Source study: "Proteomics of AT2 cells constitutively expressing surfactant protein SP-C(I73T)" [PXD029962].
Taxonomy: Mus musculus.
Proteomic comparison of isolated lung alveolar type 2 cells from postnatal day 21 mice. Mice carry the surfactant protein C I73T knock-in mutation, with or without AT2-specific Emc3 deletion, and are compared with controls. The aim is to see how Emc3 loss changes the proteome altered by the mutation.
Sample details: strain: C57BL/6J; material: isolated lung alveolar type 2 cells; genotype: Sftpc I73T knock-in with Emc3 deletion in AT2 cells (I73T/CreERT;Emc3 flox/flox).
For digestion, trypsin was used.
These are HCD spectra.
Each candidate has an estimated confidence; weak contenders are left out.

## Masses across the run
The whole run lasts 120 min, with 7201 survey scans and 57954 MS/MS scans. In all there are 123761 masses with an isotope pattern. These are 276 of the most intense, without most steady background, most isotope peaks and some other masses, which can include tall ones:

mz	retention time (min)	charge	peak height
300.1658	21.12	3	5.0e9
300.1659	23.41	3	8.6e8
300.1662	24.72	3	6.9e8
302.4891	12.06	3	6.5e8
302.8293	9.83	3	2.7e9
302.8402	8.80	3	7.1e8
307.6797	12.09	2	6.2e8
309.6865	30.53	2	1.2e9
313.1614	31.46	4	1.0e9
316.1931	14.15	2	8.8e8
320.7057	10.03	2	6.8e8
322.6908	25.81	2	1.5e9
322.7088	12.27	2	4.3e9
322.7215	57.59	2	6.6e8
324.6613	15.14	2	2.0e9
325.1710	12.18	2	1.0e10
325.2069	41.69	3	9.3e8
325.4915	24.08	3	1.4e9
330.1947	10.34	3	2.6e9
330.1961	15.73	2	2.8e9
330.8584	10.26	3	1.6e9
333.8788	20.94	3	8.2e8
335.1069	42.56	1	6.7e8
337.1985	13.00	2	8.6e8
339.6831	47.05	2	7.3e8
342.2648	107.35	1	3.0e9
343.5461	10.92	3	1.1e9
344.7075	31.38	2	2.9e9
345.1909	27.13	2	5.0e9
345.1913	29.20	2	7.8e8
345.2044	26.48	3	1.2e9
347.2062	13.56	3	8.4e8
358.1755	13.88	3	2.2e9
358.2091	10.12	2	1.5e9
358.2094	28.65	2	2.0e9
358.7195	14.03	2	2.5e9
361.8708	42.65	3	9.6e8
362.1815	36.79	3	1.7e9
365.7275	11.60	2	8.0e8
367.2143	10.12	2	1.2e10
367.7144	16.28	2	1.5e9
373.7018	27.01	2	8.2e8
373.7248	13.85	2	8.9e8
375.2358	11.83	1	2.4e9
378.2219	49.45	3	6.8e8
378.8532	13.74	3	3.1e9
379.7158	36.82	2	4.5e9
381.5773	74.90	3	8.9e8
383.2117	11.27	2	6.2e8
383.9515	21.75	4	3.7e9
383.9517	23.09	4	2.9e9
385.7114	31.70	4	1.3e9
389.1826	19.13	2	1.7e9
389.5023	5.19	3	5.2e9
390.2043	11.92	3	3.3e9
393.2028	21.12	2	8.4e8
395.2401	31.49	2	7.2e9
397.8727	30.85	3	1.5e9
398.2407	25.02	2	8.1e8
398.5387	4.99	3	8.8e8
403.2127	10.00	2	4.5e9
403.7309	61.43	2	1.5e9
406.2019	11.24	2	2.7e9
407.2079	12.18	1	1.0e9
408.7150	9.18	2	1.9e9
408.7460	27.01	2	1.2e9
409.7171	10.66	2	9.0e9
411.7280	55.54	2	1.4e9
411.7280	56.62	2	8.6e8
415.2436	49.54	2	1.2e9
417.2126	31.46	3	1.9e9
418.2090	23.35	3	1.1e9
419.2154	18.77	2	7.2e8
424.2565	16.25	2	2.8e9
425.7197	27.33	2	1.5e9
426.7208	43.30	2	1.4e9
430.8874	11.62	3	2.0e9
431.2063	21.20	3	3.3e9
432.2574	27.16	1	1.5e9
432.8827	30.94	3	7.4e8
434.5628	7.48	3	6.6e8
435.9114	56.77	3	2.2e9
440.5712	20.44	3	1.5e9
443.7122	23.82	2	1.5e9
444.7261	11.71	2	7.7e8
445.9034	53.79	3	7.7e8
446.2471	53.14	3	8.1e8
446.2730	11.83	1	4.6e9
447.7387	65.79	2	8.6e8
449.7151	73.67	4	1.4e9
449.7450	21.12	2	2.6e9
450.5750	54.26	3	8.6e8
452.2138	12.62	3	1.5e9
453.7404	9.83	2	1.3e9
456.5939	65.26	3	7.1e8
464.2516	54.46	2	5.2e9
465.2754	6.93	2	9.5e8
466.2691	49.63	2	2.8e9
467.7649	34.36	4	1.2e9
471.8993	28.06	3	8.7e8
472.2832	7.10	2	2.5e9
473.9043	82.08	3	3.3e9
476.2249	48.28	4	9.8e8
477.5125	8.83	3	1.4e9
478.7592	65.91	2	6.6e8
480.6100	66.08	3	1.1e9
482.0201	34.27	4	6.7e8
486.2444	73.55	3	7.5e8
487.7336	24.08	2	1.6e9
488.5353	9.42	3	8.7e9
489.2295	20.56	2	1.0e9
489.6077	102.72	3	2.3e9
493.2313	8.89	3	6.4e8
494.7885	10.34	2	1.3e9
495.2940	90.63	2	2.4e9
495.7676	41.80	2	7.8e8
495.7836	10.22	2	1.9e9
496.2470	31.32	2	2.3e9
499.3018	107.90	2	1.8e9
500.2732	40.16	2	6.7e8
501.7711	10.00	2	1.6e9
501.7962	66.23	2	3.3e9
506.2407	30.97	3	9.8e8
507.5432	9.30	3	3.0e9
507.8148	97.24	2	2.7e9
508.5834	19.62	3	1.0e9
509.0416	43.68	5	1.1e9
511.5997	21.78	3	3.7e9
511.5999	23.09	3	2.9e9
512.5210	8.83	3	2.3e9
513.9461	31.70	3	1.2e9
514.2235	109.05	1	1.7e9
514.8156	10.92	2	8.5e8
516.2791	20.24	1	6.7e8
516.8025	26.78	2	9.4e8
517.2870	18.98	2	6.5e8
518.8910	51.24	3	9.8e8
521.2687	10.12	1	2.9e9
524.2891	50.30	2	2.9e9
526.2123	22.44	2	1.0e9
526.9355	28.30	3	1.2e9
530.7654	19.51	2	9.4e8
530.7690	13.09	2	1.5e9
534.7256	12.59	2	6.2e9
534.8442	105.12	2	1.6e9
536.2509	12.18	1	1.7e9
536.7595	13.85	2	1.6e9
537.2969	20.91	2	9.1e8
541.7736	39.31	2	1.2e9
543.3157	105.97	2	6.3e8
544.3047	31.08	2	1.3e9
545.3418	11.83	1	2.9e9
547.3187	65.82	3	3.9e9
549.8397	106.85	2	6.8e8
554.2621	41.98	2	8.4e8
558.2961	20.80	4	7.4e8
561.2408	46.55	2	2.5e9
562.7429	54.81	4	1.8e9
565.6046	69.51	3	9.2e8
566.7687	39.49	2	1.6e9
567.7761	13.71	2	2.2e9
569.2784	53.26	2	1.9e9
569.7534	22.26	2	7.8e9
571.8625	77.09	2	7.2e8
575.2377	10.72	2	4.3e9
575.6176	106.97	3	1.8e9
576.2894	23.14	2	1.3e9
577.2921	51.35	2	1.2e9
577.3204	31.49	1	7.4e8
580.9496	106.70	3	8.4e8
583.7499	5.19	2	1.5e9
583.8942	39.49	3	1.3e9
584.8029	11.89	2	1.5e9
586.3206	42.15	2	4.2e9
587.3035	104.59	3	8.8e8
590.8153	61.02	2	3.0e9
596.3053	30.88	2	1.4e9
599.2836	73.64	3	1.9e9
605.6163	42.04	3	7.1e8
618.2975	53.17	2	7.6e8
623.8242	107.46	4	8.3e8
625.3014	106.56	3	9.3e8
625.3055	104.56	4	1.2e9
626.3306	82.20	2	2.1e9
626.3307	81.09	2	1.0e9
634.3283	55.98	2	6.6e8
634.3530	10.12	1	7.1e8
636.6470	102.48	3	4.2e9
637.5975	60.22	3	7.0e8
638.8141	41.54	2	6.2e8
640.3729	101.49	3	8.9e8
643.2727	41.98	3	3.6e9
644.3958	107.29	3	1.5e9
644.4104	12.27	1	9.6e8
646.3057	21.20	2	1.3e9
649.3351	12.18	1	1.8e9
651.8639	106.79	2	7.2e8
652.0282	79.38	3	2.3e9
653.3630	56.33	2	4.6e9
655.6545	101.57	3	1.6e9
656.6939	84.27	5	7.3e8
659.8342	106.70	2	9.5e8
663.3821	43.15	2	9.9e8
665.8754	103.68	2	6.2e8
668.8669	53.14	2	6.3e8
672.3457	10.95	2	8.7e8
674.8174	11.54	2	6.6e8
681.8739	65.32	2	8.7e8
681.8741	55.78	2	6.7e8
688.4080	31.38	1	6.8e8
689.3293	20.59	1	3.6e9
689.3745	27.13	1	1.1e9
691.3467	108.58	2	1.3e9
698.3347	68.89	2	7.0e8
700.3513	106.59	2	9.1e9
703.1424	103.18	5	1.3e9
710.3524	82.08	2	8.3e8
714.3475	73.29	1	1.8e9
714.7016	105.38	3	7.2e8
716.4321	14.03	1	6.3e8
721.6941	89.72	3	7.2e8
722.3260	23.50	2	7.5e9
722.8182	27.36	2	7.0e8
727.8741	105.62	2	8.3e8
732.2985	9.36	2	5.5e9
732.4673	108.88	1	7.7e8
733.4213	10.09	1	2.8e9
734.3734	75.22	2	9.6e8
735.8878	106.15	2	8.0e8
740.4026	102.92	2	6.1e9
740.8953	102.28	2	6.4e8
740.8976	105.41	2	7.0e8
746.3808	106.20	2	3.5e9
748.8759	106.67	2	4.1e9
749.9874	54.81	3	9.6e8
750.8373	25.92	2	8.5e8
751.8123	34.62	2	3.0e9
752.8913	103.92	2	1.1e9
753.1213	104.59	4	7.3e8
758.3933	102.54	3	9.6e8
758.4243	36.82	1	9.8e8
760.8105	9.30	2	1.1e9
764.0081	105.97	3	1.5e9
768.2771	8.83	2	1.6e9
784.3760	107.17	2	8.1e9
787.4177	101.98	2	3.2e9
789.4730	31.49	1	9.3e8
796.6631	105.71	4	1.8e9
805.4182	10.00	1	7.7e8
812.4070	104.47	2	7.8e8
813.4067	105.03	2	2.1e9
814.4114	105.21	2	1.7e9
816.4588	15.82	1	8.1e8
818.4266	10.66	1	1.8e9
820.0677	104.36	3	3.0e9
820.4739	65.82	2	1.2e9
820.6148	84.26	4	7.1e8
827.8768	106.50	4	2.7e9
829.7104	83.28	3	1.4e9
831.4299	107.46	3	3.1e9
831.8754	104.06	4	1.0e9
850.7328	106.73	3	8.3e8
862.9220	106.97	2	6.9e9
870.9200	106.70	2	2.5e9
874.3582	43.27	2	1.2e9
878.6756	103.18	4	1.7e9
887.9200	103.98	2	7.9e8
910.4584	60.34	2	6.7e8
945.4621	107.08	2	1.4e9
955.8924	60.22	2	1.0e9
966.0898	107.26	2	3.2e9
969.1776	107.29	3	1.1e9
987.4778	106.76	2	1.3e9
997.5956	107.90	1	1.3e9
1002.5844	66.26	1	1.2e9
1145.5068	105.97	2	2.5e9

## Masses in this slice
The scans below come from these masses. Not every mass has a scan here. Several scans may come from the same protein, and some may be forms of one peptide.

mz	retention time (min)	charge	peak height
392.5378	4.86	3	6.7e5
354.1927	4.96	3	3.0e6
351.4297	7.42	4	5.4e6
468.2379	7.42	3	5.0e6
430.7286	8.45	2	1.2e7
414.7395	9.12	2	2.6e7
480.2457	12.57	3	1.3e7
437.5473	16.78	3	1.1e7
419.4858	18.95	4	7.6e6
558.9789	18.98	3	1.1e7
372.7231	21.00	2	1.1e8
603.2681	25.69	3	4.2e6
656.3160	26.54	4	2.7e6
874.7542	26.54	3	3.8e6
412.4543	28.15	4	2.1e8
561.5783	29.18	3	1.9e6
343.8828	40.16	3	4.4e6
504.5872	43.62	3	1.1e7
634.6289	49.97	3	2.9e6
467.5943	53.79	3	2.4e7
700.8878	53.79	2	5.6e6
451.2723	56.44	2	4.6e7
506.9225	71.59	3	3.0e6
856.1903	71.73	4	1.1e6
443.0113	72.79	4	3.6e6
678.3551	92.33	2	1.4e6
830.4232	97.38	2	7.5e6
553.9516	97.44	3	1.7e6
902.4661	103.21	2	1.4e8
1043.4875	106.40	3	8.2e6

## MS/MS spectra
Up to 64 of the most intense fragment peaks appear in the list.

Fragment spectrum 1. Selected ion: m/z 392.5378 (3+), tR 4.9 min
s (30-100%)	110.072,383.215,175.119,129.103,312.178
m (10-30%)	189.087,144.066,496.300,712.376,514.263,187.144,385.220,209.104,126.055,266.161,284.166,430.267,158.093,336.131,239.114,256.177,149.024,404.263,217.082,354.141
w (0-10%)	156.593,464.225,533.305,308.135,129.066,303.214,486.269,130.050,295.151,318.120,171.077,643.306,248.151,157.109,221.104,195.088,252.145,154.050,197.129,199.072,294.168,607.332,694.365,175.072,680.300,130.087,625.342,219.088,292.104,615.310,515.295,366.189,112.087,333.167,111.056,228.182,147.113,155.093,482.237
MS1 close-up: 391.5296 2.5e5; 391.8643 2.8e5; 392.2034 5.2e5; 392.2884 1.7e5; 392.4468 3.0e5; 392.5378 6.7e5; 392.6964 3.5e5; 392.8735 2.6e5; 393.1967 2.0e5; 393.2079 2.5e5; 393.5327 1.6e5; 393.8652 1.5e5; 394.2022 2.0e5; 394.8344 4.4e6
Assignments: {"y1": 175.119, "y2": 303.214, "y3": 404.263, "y4": 533.305, "b2": 256.177, "b3": 385.220, "b4": 514.263, "b5": 643.306, "y1-H2O": 157.109, "y1-NH3": 158.093, "y4-H2O": 515.295, "a2": 228.182, "a4": 486.269, "a5": 615.310, "imm(R-NH3)": 112.087}
Candidate: RVEEEETKR
Confidence: good, 90%
Source protein: Dynein regulatory complex protein 1 (Drc1, Q3USS3)

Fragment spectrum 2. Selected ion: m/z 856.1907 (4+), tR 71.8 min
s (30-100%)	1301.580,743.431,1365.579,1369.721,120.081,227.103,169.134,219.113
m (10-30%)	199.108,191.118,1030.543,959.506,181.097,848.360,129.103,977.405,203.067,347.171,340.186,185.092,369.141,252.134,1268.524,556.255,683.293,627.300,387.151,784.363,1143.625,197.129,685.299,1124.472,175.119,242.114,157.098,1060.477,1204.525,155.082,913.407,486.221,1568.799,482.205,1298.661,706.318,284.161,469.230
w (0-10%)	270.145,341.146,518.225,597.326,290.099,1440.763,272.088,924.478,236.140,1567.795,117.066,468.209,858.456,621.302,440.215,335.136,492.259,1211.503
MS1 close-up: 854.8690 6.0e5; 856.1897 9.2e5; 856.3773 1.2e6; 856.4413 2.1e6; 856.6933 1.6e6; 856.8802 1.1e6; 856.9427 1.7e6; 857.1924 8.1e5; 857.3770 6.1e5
Assignments: {"y6": 743.431, "y7": 858.456, "y8": 959.506, "y9": 1030.543, "y10": 1143.625, "y12": 1369.721, "y13": 1440.763, "b2": 203.067, "b3": 290.099, "b4": 387.151, "b5": 486.221, "y1-H2O": 129.103, "b3-H2O": 272.088, "b4-H2O": 369.141, "b5-H2O": 468.209, "int(SGP)": 242.114, "int(PTA-H2O)": 252.134, "int(PTA)": 270.145, "int(SPV)": 284.161, "int(PEL)": 340.186, "int(PELE)": 469.230, "int(PELEK)": 597.326, "int(PELATD)": 627.300}
Candidate: SDSPVPTAPTSSGPKPSTTSVAPELATDPELEKK
Confidence: good, 90%
Source protein: N(6)-adenosine-methyltransferase catalytic subunit METTL3 (Mettl3, Q8C3P7)

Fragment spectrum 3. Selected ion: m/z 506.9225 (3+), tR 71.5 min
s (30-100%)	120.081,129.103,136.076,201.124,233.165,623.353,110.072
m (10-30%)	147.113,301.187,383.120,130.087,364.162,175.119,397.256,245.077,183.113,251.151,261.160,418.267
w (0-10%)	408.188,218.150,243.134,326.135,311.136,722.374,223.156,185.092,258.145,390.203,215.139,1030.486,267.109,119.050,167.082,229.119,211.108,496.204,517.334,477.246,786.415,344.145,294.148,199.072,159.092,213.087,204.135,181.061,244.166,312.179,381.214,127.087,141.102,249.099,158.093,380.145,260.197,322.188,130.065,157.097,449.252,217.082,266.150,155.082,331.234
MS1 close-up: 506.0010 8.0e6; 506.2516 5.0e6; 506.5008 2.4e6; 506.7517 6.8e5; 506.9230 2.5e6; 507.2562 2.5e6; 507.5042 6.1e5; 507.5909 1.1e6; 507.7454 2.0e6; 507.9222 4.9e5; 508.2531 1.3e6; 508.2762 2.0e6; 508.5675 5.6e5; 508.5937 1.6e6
Assignments: {"y1": 147.113, "y2": 260.197, "y3": 397.256, "y5": 623.353, "y5 2+": 312.179, "y6": 786.415, "y8": 1030.486, "b2": 261.160, "b3": 390.203, "y1-H2O": 129.103, "y1-NH3": 130.087, "a2": 233.165, "int(EV-CO)": 201.124, "int(EV-H2O)": 211.108, "int(LE-CO)": 215.139, "int(DE-CO)": 217.082, "int(HI-CO)": 223.156, "int(EV)": 229.119, "int(LE)": 243.134, "int(DE)": 245.077, "int(EH-H2O)": 249.099, "int(HI)": 251.151, "int(EH)": 267.109, "int(EVD-H2O)": 326.135, "int(EVD)": 344.145, "int(PEH)": 364.162, "int(PEHI)": 477.246, "imm(H)": 110.072, "imm(F)": 120.081, "imm(Y)": 136.076}
Candidate: FLEVDEYPEHIK
Confidence: firm, 99%
Source protein: Ubiquitin carboxyl-terminal hydrolase 47 (Usp47, Q8BY87)

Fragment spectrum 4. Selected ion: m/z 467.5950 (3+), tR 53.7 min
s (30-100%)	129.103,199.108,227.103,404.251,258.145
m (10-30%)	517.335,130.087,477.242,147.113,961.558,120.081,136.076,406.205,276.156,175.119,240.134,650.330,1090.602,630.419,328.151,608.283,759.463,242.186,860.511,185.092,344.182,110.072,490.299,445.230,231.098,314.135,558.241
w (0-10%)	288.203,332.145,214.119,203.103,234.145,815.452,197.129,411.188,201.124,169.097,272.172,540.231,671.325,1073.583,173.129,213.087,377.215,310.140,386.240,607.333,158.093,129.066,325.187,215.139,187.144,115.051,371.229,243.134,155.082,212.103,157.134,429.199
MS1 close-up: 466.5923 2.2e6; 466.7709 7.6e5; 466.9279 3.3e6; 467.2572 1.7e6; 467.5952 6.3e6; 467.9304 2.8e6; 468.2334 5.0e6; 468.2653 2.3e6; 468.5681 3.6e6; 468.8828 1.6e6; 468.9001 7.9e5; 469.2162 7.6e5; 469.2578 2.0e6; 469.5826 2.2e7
Assignments: {"y1": 147.113, "y2": 276.156, "y3": 404.251, "y4": 517.335, "y5": 630.419, "y6": 759.463, "y7": 860.511, "y8": 961.558, "y9": 1090.602, "b2": 115.051, "b3": 214.119, "y1-H2O": 129.103, "y1-NH3": 130.087, "y2-H2O": 258.145, "y3-H2O": 386.240, "y6-H2O 2+": 371.229, "y9-NH3": 1073.583, "int(PET-H2O)": 310.140, "int(ETT-H2O)": 314.135, "int(PET)": 328.151, "int(ETT)": 332.145, "int(TEL)": 344.182, "int(PETT)": 429.199, "int(TTEL)": 445.230, "int(PETTE)": 558.241, "int(PETTEL)": 671.325}
Candidate: GGVPETTELLKEK
Confidence: firm, 99%
Source protein: Aldehyde dehydrogenase, dimeric NADP-preferring (Aldh3a1, P47739)

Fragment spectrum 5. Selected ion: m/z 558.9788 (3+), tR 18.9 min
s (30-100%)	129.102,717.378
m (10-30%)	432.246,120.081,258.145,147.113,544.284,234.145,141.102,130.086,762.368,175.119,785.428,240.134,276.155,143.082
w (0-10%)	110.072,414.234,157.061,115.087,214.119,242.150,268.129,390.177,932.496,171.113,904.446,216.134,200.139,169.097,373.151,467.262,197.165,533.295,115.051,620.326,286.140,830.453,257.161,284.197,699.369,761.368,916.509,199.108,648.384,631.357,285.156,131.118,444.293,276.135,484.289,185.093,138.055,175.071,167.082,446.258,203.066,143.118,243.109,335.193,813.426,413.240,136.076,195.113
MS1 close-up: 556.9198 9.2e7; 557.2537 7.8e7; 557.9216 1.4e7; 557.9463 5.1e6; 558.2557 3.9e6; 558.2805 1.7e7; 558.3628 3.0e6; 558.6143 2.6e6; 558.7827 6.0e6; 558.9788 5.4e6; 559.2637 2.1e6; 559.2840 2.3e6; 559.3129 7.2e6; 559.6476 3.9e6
Assignments: {"y1": 147.113, "y2": 234.145, "y3": 335.193, "y4": 432.246, "y5": 533.295, "y6": 620.326, "y7": 717.378, "y9": 916.509, "b4": 484.289, "b5": 631.357, "b7": 830.453, "y1-H2O": 129.102, "y1-NH3": 130.086, "y2-H2O": 216.134, "y4-H2O": 414.234, "y5-H2O 2+": 258.145, "y7-H2O": 699.369, "b4-NH3": 467.262, "b7-NH3": 813.426, "int(PST-H2O)": 268.129, "int(PST)": 286.140, "int(QNF)": 390.177, "imm(F)": 120.081}
Candidate: KLQNFQAKPSTPTSK
Confidence: firm, 98%
Source protein: a variant or close relative of Surfactant protein C (Sftpc, P21841)

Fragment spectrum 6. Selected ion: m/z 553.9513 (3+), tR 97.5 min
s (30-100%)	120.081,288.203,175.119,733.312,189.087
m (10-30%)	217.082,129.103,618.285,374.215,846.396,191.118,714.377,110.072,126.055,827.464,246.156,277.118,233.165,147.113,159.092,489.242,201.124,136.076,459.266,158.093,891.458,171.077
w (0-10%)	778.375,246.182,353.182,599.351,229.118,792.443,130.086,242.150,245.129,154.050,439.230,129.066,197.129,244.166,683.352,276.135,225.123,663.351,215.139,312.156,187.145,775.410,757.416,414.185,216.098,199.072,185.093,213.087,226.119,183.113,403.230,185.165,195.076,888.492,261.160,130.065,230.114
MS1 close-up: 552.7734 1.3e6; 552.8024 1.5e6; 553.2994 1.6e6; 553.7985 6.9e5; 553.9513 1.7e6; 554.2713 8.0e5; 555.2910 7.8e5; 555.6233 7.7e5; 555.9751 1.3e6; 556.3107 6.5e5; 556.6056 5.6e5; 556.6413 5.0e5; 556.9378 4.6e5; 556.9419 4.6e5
Assignments: {"y1": 175.119, "y2": 246.156, "y3": 374.215, "y4": 489.242, "y5": 618.285, "y6": 733.312, "y7": 846.396, "b2": 242.150, "y1-NH3": 158.093, "b2-NH3": 225.123, "b3-NH3": 353.182, "b4-H2O": 439.230, "b6-H2O": 683.352, "imm(F)": 120.081}
Candidate: QLQSPFILDEDQAR
Confidence: firm, 99%
Source protein: UDP-N-acetylhexosamine pyrophosphorylase-like protein 1 (Uap1l1, Q3TW96)

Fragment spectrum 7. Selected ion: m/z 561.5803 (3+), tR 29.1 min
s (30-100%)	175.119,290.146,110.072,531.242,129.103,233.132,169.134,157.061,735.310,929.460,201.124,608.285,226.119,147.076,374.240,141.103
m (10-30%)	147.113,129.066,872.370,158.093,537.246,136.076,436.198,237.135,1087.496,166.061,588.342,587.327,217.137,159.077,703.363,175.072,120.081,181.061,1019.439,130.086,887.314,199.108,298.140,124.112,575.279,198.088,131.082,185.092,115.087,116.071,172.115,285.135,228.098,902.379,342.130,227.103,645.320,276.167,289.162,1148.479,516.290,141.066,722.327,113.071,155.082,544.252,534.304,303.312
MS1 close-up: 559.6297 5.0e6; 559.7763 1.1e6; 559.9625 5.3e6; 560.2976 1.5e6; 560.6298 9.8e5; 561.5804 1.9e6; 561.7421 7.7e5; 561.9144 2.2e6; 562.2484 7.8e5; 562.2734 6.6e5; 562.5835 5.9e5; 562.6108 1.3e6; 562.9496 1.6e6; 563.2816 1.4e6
Assignments: {"y1": 175.119, "y2": 290.146, "y5": 575.279, "y6": 735.310, "y7": 872.370, "y8": 1019.439, "y9": 1148.479, "b2": 175.072, "y1-NH3": 158.093, "b2-H2O": 157.061, "b3-H2O": 228.098, "a2": 147.076, "imm(H)": 110.072, "imm(F)": 120.081}
Candidate: SSASTTEFHC[Carbamidomethyl]VADDR
Confidence: good, 90%
Source protein: Adenomatous polyposis coli protein (Apc, Q61315)

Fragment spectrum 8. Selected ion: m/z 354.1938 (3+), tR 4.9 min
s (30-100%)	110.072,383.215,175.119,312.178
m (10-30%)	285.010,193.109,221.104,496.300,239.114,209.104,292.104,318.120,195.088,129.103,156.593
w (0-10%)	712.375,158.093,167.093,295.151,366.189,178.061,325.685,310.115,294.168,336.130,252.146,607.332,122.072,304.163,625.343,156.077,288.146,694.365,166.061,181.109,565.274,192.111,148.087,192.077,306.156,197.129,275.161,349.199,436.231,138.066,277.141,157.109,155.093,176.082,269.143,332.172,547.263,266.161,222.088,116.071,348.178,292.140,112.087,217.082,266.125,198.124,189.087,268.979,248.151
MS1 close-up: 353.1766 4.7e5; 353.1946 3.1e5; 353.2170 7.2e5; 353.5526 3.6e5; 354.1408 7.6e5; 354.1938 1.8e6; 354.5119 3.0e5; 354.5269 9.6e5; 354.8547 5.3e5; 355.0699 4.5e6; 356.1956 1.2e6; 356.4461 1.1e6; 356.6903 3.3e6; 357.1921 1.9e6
Assignments: {"y1": 175.119, "y3": 436.231, "y4": 565.274, "b4": 496.300, "b5": 625.343, "y1-H2O": 157.109, "y1-NH3": 158.093, "y4-H2O": 547.263, "b5-H2O": 607.332, "imm(R-NH3)": 112.087}
Candidate: KNPRENFR
Confidence: good, 90%
Source protein: a variant or close relative of LIM and calponin homology domains-containing protein 1 (Limch1, Q3UH68)

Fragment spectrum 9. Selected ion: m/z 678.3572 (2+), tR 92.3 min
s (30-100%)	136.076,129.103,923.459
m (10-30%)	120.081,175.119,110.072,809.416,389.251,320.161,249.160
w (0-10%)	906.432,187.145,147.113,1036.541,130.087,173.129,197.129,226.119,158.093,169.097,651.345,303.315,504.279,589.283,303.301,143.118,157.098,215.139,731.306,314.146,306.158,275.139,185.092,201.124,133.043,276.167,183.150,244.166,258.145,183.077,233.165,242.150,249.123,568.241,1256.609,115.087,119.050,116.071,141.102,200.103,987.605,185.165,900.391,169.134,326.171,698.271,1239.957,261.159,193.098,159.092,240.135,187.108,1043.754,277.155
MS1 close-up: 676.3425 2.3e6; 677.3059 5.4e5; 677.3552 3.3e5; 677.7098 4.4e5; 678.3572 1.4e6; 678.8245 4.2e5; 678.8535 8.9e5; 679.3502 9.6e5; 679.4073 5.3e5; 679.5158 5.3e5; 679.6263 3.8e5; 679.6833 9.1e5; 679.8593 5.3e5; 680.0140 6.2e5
Assignments: {"y1": 175.119, "y2": 276.167, "y3": 389.251, "y4": 504.279, "y5": 651.345, "y7": 809.416, "y8": 923.459, "y9": 1036.541, "b2": 157.098, "b3": 320.161, "y1-NH3": 158.093, "y8-NH3": 906.432, "a2": 129.103, "int(LT-CO)": 187.145, "int(LT-H2O)": 197.129, "int(LT)": 215.139, "int(TF)": 249.123, "int(YI-CO)": 249.160, "int(YI)": 277.155, "imm(F)": 120.081, "imm(Y)": 136.076}
Candidate: VGYINGTFDLTR
Confidence: firm, 99%
Source protein: Ubiquitin carboxyl-terminal hydrolase 47 (Usp47, Q8BY87)

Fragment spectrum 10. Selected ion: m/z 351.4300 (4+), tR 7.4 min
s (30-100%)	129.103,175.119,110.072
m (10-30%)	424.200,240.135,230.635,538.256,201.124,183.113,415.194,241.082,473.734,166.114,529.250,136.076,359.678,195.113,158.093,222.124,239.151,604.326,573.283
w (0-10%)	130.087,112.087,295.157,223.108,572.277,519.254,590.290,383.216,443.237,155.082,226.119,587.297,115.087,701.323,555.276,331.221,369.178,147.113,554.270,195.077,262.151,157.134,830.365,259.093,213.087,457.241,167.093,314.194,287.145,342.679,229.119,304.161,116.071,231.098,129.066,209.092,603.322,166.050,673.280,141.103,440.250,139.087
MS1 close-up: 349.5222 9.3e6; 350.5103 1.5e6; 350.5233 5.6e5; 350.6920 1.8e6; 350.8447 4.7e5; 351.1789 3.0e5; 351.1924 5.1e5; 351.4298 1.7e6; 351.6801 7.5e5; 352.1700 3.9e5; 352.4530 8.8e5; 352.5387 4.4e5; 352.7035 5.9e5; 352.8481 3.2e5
Assignments: {"y1": 175.119, "y2": 331.221, "y2 2+": 166.114, "y3 2+": 230.635, "y4 2+": 295.157, "y5 2+": 359.678, "y6 2+": 424.200, "y7 2+": 473.734, "y8 2+": 538.256, "b4": 457.241, "y1-NH3": 158.093, "y2-NH3": 314.194, "y3-NH3": 443.237, "y3-NH3 2+": 222.124, "y4-NH3": 572.277, "y5-NH3": 701.323, "y6-NH3": 830.365, "y6-H2O 2+": 415.194, "y8-H2O 2+": 529.250, "imm(R-NH3)": 112.087}
Candidate: AQKEVEEEERR
Confidence: firm, 99%
Source protein: LIM and calponin homology domains-containing protein 1 (Limch1, Q3UH68)

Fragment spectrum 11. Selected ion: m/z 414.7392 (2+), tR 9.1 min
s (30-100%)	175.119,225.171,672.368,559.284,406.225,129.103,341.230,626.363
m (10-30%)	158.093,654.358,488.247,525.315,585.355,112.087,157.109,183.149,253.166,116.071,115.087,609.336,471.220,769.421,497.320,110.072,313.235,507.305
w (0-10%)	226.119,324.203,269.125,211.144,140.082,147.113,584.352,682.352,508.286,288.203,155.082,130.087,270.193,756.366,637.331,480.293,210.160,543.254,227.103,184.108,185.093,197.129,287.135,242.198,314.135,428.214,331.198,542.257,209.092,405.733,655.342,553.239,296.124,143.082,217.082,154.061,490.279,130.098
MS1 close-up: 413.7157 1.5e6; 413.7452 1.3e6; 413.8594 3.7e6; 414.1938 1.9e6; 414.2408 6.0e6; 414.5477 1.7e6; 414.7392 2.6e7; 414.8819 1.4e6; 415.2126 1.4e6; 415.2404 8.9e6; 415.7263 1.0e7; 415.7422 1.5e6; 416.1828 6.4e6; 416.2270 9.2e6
Assignments: {"y1": 175.119, "y4": 488.247, "y5": 559.284, "y6": 672.368, "b2": 270.193, "b3": 341.230, "b5": 525.315, "b6": 654.358, "y1-H2O": 157.109, "y1-NH3": 158.093, "y2-NH3": 287.135, "y4-NH3": 471.220, "y5-NH3": 542.257, "y6-NH3": 655.342, "b2-NH3": 253.166, "b3-NH3": 324.203, "b5-H2O": 507.305, "b5-NH3": 508.286, "b6-NH3": 637.331, "a2": 242.198, "a3": 313.235, "a5": 497.320, "a6": 626.363, "precursor-H2O 2+": 405.733, "precursor-NH3 2+": 406.225, "int(PS)": 185.093, "int(SE)": 217.082, "int(PSE-H2O)": 296.124, "int(PSE)": 314.135, "imm(R-NH3)": 112.087}
Candidate: RLAPSER
Confidence: firm, 99%
Source protein: Surfactant protein C (Sftpc, P21841)

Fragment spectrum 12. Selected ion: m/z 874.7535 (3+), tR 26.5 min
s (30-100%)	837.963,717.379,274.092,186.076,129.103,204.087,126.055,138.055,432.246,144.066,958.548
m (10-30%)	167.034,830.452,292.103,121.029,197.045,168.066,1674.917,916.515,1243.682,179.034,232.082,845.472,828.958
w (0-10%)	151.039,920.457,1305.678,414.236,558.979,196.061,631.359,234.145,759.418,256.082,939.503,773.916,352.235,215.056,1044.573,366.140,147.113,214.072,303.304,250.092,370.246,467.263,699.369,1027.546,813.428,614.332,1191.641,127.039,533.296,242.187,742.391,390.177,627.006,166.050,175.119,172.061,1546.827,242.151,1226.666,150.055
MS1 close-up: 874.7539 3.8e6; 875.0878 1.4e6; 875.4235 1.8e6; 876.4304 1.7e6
Assignments: {"y1": 147.113, "y2": 234.145, "y4": 432.246, "y5": 533.296, "y7": 717.379, "y8": 845.472, "y9": 916.515, "y10": 1044.573, "y11": 1191.641, "y12": 1305.678, "y14": 1546.827, "y14 2+": 773.916, "b2": 242.187, "b3": 370.246, "b5": 631.359, "b6": 759.418, "b7": 830.452, "b8": 958.548, "b11": 1243.682, "y1-H2O": 129.103, "y4-H2O": 414.236, "y7-H2O": 699.369, "y10-NH3": 1027.546, "b3-H2O": 352.235, "b4-NH3": 467.263, "b5-NH3": 614.332, "b6-NH3": 742.391, "b7-NH3": 813.428, "b11-NH3": 1226.666, "oxonium HexNAc fragment": 138.055, "oxonium HexNAc fragment": 144.066, "oxonium HexNAc-2H2O": 168.066, "oxonium HexNAc-H2O": 186.076, "oxonium HexNAc": 204.087, "oxonium NeuAc-H2O": 274.092, "oxonium NeuAc": 292.103, "oxonium HexHexNAc": 366.140, "Y0 3+": 558.979, "Y0 2+": 837.963, "Y1 2+": 939.503, "Y0": 1674.917, "int(LQ)": 242.151, "int(QNF)": 390.177}
Candidate: KLQNFQAKPSTPTSK and O-linked sugar of composition HexNAc1Hex1NeuAc2 (+947.323 Da), position not fixed by the fragments
Confidence: good, 90%
Source protein: a variant or close relative of Surfactant protein C (Sftpc, P21841)

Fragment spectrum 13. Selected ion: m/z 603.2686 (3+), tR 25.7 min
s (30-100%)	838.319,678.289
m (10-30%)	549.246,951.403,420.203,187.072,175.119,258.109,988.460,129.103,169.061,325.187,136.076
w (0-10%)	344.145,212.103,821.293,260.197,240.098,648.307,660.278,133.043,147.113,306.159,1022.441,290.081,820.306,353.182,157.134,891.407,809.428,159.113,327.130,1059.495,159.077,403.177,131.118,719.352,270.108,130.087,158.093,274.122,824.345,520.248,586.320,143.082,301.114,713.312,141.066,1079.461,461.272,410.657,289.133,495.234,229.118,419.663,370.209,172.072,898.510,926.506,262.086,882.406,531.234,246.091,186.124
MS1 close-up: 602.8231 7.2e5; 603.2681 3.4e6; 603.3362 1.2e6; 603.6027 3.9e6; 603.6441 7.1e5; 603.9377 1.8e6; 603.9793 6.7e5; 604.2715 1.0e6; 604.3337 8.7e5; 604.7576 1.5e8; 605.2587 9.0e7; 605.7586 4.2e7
Assignments: {"y1": 147.113, "y4": 461.272, "y6": 719.352, "y8": 891.407, "y9": 988.460, "y10": 1059.495, "y1-H2O": 129.103, "y1-NH3": 130.087, "a2": 159.113}
Candidate: VSMNGEMAPGDEEGKEK
Confidence: good, 90%
Source protein: LIM and calponin homology domains-containing protein 1 (Limch1, Q3UH68)
Probably co-isolated: VRPASSAASVYAGAGGSGSR/3 at m/z 603.31, with y1 175.119, y6 520.248, y8 648.307, y10 882.406, b10 926.506

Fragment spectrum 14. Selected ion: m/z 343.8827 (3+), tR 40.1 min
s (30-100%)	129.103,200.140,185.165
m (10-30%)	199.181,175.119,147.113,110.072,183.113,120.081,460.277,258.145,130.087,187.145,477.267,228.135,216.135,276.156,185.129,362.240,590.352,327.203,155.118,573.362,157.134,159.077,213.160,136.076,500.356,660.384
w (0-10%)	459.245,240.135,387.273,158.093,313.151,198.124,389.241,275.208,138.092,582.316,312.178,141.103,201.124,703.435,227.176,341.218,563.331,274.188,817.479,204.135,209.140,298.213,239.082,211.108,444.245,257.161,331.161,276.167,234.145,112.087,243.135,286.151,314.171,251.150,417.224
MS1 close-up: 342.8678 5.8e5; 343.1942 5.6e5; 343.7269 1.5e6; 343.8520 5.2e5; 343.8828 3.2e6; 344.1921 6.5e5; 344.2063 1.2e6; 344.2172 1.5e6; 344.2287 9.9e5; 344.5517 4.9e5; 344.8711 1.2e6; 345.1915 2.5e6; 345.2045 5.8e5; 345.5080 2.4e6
Assignments: {"y1": 147.113, "y2": 275.208, "y3": 362.240, "y4": 477.267, "y5": 590.352, "y6": 703.435, "y7": 817.479, "b2": 213.160, "b3": 327.203, "y1-H2O": 129.103, "y1-NH3": 130.087, "a2": 185.165, "int(DSK-H2O)": 313.151, "int(DSK)": 331.161, "int(INL)": 341.218, "int(IDSK)": 444.245}
Candidate: VINLIDSKK
Confidence: firm, 99%
Source protein: Aldehyde dehydrogenase, dimeric NADP-preferring (Aldh3a1, P47739)

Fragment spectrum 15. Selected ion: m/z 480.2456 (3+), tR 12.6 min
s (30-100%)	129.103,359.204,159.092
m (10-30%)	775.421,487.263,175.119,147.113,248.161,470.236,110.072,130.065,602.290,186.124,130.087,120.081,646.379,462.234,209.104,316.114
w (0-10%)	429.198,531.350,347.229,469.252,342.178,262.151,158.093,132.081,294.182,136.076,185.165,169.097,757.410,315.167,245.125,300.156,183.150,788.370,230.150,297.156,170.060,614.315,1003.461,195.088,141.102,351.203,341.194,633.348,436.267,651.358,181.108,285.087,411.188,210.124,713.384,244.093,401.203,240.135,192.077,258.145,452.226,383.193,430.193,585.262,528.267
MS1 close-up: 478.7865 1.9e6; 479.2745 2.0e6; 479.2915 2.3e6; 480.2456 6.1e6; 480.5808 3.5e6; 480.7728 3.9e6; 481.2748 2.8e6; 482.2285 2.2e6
Assignments: {"y1": 175.119, "y2": 262.151, "y3": 359.204, "y4": 487.263, "y5": 602.290, "y6": 788.370, "y9": 1003.461, "b4": 436.267, "b7": 651.358, "y1-NH3": 158.093, "y2-NH3": 245.125, "y3-H2O": 341.194, "y3-NH3": 342.178, "y4-H2O": 469.252, "y4-NH3": 470.236, "y5-NH3": 585.262, "b3-H2O 2+": 141.102, "b4-NH3 2+": 210.124, "b7-H2O": 633.348, "imm(H)": 110.072, "imm(W)": 159.092}
Candidate: KVAHGGTWDQPSR
Confidence: firm, 99%
Source protein: Aldehyde dehydrogenase, dimeric NADP-preferring (Aldh3a1, P47739)
Probably co-isolated: GKEDALVTK/2 at m/z 480.77, with y1 147.113, b2 186.124, y2 248.161, b3 315.167, y3 347.229, b4 430.193, y5 531.350, b6 614.315, y6 646.379, b7 713.384, y7 775.421

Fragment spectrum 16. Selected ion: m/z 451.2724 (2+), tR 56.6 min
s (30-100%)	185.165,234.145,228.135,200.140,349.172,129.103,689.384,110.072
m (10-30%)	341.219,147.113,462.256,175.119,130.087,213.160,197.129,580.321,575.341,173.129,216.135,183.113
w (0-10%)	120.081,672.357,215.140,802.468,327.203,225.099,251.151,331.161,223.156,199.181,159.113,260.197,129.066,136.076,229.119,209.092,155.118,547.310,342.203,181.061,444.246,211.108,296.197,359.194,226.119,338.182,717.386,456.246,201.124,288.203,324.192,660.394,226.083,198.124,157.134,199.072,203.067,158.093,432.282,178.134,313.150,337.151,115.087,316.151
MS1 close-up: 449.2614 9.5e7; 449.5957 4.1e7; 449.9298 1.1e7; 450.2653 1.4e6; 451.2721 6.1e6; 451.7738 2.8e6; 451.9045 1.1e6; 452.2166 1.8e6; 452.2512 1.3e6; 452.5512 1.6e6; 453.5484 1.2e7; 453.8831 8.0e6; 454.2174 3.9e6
Compared with scan 14, the neutral mass is about 128.10 Da lighter. Recurring here: scan 14's b2, b3 and y1. Moved by the same mass: that scan's y3 to 234.145 (y2 here), y4 to 349.172 (y3 here), y5 to 462.256 (y4 here), y6 to 575.341 (y5 here), y7 to 689.384 (y6 here).
Assignments: {"y1": 147.113, "y2": 234.145, "y3": 349.172, "y4": 462.256, "y5": 575.341, "y6": 689.384, "y7": 802.468, "b2": 213.160, "b3": 327.203, "y1-H2O": 129.103, "y1-NH3": 130.087, "y2-H2O": 216.135, "y3-H2O": 331.161, "y4-H2O": 444.246, "y6-NH3": 672.357, "a2": 185.165, "int(IN-CO)": 200.140, "int(ID-CO)": 201.124, "int(DS)": 203.067, "int(IN)": 228.135, "int(ID)": 229.119, "int(IDS)": 316.151, "int(INL)": 341.219, "int(LID)": 342.203, "int(NLID)": 456.246}
Candidate: VINLIDSK
Confidence: firm, 99%
Source protein: Aldehyde dehydrogenase, dimeric NADP-preferring (Aldh3a1, P47739)

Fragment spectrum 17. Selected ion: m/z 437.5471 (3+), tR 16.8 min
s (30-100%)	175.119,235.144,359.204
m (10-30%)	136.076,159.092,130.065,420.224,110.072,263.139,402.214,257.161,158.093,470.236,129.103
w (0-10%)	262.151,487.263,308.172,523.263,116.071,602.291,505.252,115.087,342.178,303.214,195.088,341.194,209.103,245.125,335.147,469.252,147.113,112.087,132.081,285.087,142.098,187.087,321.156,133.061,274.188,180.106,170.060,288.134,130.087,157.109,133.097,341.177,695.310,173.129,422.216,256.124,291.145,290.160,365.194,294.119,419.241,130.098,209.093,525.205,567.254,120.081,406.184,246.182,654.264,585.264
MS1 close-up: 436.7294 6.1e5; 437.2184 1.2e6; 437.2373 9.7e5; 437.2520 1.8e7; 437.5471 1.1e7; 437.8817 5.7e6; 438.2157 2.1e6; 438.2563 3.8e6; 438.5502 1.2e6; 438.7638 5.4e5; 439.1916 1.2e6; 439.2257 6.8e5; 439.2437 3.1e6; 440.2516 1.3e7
Against scan 15, this peptide measures about 128.10 Da lighter. The peaks in common include that scan's y1, y2, y3, y4 and y5. Moved by the same mass: that scan's b4 to 308.172 (b3 here), b7 to 523.263 (b6 here).
Assignments: {"y1": 175.119, "y2": 262.151, "y3": 359.204, "y3 2+": 180.106, "y4": 487.263, "y5": 602.291, "b3": 308.172, "b4": 365.194, "b5": 422.216, "b6": 523.263, "y1-H2O": 157.109, "y1-NH3": 158.093, "y2-NH3": 245.125, "y3-H2O": 341.194, "y3-NH3": 342.178, "y4-H2O": 469.252, "y4-NH3": 470.236, "y5-NH3": 585.264, "b3-H2O": 290.160, "b6-H2O": 505.252, "int(HG)": 195.088, "int(AH)": 209.103, "int(TW)": 288.134, "imm(H)": 110.072, "imm(R-NH3)": 112.087, "imm(W)": 159.092}
Candidate: VAHGGTWDQPSR
Confidence: firm, 99%
Source protein: Aldehyde dehydrogenase, dimeric NADP-preferring (Aldh3a1, P47739)

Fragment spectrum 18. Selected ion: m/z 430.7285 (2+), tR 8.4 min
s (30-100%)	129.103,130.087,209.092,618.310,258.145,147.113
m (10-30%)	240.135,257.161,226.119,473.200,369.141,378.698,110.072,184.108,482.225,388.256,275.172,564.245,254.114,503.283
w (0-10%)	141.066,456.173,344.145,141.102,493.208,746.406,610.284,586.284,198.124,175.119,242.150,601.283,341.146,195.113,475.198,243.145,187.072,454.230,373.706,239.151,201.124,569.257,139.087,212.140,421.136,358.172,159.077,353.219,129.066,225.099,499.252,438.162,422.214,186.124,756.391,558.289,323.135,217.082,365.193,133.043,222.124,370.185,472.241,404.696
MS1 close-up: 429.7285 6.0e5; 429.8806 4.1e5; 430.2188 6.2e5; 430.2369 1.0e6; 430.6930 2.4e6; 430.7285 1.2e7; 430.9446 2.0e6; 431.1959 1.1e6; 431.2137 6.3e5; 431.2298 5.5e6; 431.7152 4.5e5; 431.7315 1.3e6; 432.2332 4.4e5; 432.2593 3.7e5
Assignments: no ion series assigned
Candidate: not identified

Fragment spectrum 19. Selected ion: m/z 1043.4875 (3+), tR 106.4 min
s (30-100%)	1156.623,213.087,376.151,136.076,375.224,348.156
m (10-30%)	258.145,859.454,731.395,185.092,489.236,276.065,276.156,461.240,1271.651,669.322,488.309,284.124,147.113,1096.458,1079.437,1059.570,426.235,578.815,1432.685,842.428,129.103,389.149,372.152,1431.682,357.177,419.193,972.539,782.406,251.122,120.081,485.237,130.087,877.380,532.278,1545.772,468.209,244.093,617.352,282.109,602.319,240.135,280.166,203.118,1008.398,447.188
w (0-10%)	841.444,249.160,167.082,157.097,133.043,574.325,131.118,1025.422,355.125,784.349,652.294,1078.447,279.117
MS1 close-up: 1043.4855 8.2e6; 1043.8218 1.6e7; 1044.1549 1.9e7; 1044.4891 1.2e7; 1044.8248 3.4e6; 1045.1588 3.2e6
Assignments: {"y1": 147.113, "y2": 276.156, "y3": 375.224, "y4": 488.309, "y5": 617.352, "y6": 731.395, "y7": 859.454, "y8": 972.539, "y9": 1059.570, "y10": 1156.623, "y10 2+": 578.815, "y11": 1271.651, "y12": 1431.682, "b2": 279.117, "b9": 1025.422, "b10": 1096.458, "y1-H2O": 129.103, "y1-NH3": 130.087, "y2-H2O": 258.145, "y7-H2O": 841.444, "y7-NH3": 842.428, "b9-NH3": 1008.398, "b10-H2O": 1078.447, "b10-NH3": 1079.437, "a2": 251.122, "int(PS-CO)": 157.097, "int(PS-H2O)": 167.082, "int(PS)": 185.092, "int(PD)": 213.087, "int(NE)": 244.093, "int(C[Carbamidomethyl]D)": 276.065, "int(APD)": 284.124, "int(NEI)": 357.177, "int(QNE)": 372.152, "int(PDY)": 376.151, "int(LC[Carbamidomethyl]D)": 389.149, "int(PSIQ)": 426.235, "int(APDY)": 447.188, "int(IQNE)": 485.237, "int(PDYI)": 489.236, "int(PDYIL)": 602.319, "int(PSIQNE)": 669.322, "imm(F)": 120.081, "imm(C(cam))": 133.043, "imm(Y)": 136.076, "y12 isotope": 1432.685}
Candidate: FMNSGQTC[Carbamidomethyl]VAPDYILC[Carbamidomethyl]DPSIQNEIVEK
Confidence: firm, 99%
Source protein: Aldehyde dehydrogenase, dimeric NADP-preferring (Aldh3a1, P47739)

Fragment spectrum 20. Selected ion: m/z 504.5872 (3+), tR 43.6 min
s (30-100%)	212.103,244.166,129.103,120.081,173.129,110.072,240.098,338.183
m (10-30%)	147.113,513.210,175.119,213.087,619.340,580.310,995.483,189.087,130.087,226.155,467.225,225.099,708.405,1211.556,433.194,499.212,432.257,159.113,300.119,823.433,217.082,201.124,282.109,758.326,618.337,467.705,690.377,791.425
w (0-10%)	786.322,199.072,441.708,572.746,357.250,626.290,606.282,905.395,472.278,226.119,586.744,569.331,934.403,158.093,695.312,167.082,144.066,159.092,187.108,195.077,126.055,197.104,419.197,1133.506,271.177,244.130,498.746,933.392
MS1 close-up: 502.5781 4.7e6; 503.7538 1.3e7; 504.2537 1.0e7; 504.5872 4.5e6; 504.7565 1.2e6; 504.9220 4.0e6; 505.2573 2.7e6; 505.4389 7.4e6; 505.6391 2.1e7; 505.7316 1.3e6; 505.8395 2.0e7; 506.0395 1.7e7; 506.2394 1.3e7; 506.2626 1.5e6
Assignments: {"y1": 175.119, "y2": 338.183, "y3": 467.225, "y4": 580.310, "y5": 708.405, "y6": 823.433, "y8": 995.483, "y10": 1211.556, "y10 2+": 606.282, "b2": 187.108, "y1-NH3": 158.093, "a2": 159.113}
Candidate: VSISEGDDKIEYR with an M+1 precursor
Confidence: good, 90%
Source protein: rRNA 2'-O-methyltransferase fibrillarin (Fbl, P35550)

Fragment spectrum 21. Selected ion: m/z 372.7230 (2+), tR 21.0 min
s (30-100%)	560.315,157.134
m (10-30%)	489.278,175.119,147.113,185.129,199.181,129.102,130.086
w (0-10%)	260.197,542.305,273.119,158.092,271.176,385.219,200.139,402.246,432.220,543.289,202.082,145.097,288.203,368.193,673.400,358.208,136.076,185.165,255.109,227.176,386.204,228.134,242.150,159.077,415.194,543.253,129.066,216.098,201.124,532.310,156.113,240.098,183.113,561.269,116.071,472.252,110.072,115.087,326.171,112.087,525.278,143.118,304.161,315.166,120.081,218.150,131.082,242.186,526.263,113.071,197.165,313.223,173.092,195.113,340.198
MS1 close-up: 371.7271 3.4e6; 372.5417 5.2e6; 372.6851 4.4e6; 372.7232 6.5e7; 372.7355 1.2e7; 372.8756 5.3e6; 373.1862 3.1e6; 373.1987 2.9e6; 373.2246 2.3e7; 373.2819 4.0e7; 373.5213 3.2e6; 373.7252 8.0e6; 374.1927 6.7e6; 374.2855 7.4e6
Assignments: {"y1": 175.119, "y2": 288.203, "y3": 402.246, "y4": 489.278, "y5": 560.315, "y6": 673.400, "b2": 185.129, "y1-NH3": 158.092, "y2-NH3": 271.176, "y3-NH3": 385.219, "y4-NH3": 472.252, "y5-H2O": 542.305, "y5-NH3": 543.289, "a2": 157.134, "int(AS-CO)": 131.082, "int(AS)": 159.077, "int(NL-CO)": 200.139, "int(SN)": 202.082, "int(NL)": 228.134, "int(ASN-H2O)": 255.109, "int(ASN)": 273.119, "int(SNL)": 315.166, "int(LASN)": 386.204, "imm(R-NH3)": 112.087}
Candidate: ALASNLR
Confidence: firm, 99%
Source protein: Aldehyde dehydrogenase, dimeric NADP-preferring (Aldh3a1, P47739)

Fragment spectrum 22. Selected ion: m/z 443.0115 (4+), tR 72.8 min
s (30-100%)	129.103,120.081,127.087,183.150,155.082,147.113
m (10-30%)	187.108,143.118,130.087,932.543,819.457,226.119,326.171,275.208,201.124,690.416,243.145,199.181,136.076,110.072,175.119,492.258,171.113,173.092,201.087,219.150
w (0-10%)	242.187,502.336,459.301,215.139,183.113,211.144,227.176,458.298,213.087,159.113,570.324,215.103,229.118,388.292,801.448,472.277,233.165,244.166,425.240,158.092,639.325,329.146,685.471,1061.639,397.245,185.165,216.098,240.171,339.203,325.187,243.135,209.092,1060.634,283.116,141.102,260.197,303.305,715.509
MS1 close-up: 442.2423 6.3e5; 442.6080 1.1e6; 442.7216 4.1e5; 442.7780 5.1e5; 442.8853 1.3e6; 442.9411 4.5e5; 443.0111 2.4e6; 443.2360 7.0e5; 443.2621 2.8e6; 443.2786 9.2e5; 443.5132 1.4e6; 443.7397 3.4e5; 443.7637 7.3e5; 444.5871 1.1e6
Assignments: {"y1": 147.113, "y2": 275.208, "y3": 388.292, "y4": 502.336, "y6": 690.416, "y7": 819.457, "y8": 932.543, "y9": 1060.634, "b2": 171.113, "y1-H2O": 129.103, "y1-NH3": 130.087, "y7-H2O": 801.448, "a2": 143.118, "a3": 240.171, "int(PID)": 326.171, "int(DVN)": 329.146, "int(PIDV)": 425.240, "y9 isotope": 1061.639}
Candidate: LGPIDVNKLESTNLKK
Confidence: firm, 99%
Source protein: Copper-transporting ATPase 2 (Atp7b, Q64446)

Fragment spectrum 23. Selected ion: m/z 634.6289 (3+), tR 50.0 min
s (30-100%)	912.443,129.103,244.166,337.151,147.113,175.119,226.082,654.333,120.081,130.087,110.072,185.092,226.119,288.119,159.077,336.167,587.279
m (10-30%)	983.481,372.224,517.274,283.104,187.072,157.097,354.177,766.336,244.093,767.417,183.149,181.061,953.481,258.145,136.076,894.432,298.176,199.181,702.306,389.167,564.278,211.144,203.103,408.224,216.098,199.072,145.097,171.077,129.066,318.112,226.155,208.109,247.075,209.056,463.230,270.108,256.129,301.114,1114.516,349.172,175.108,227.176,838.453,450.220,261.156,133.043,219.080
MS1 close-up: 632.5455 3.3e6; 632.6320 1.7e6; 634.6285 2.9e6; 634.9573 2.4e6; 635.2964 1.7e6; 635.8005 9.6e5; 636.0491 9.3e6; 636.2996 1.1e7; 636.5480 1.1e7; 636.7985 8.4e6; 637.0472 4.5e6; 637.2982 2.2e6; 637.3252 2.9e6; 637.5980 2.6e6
Assignments: {"y1": 147.113, "y3": 349.172, "y4": 450.220, "y5": 587.279, "y6": 702.306, "y8": 912.443, "y9": 983.481, "y10": 1114.516, "b2": 244.093, "b3": 301.114, "y1-H2O": 129.103, "y1-NH3": 130.087, "y8-H2O": 894.432, "b2-H2O": 226.082, "b3-H2O": 283.104, "a2": 216.098, "int(GVT)": 258.145, "int(TAD-H2O)": 270.108, "int(TAD)": 288.119, "int(ADM)": 318.112, "int(TTAD)": 389.167, "int(PLDH)": 463.230, "int(PLDHT)": 564.278, "imm(H)": 110.072}
Candidate: ENGVTTADMAPLDHTSDK
Confidence: good, 90%
Source protein: Ubiquitin carboxyl-terminal hydrolase 47 (Usp47, Q8BY87)

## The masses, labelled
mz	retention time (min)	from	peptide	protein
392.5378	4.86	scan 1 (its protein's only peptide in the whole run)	RVEEEETKR	Drc1 (rests on one peptide)
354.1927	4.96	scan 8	KNPRENFR	a variant or close relative of Limch1
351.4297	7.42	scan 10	AQKEVEEEERR	Limch1
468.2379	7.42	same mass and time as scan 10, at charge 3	AQKEVEEEERR	Limch1
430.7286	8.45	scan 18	no label	-
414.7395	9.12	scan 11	RLAPSER	Sftpc
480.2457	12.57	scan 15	KVAHGGTWDQPSR	Aldh3a1
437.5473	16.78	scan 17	VAHGGTWDQPSR	Aldh3a1
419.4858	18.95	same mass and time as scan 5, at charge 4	KLQNFQAKPSTPTSK	a variant or close relative of Sftpc
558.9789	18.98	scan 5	KLQNFQAKPSTPTSK	a variant or close relative of Sftpc
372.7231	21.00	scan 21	ALASNLR	Aldh3a1
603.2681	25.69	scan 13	VSMNGEMAPGDEEGKEK	Limch1
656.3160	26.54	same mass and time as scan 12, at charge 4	KLQNFQAKPSTPTSK plus O-linked sugar of composition HexNAc1Hex1NeuAc2 (+947.323 Da), site not determined	a variant or close relative of Sftpc
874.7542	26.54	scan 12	KLQNFQAKPSTPTSK and O-linked sugar of composition HexNAc1Hex1NeuAc2 (+947.323 Da), position not fixed by the fragments	a variant or close relative of Sftpc
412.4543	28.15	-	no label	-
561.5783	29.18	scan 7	SSASTTEFHC[Carbamidomethyl]VADDR	Apc
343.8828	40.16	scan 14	VINLIDSKK	Aldh3a1
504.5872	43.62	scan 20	VSISEGDDKIEYR with an M+1 precursor	Fbl
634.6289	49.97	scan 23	ENGVTTADMAPLDHTSDK	Usp47
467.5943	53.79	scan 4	GGVPETTELLKEK	Aldh3a1
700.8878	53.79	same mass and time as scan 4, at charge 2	GGVPETTELLKEK	Aldh3a1
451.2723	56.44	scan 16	VINLIDSK	Aldh3a1
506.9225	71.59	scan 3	FLEVDEYPEHIK	Usp47
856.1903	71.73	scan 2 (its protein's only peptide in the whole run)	SDSPVPTAPTSSGPKPSTTSVAPELATDPELEKK	Mettl3 (rests on one peptide)
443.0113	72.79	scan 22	LGPIDVNKLESTNLKK	Atp7b
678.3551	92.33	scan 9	VGYINGTFDLTR	Usp47
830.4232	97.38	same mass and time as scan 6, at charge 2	QLQSPFILDEDQAR	Uap1l1
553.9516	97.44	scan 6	QLQSPFILDEDQAR	Uap1l1
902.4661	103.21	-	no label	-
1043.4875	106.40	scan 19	FMNSGQTC[Carbamidomethyl]VAPDYILC[Carbamidomethyl]DPSIQNEIVEK	Aldh3a1

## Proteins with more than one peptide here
- Scans 3, 9 and 23: 3 peptides of Ubiquitin carboxyl-terminal hydrolase 47 (Usp47, Q8BY87). These scans cover residues 81-110 and 572-583 of its 1376 residues.
- Scans 4, 14, 15, 16, 17, 19 and 21: 7 peptides of Aldehyde dehydrogenase, dimeric NADP-preferring (Aldh3a1, P47739). These scans cover residues 47-53, 168-180, 237-263 and 294-314 of its 453 residues.
- Scans 5, 11 and 12: 2 peptides of Surfactant protein C (Sftpc, P21841) or of its close relatives.
- Scans 8, 10 and 13: 3 peptides of LIM and calponin homology domains-containing protein 1 (Limch1, Q3UH68) or of its close relatives.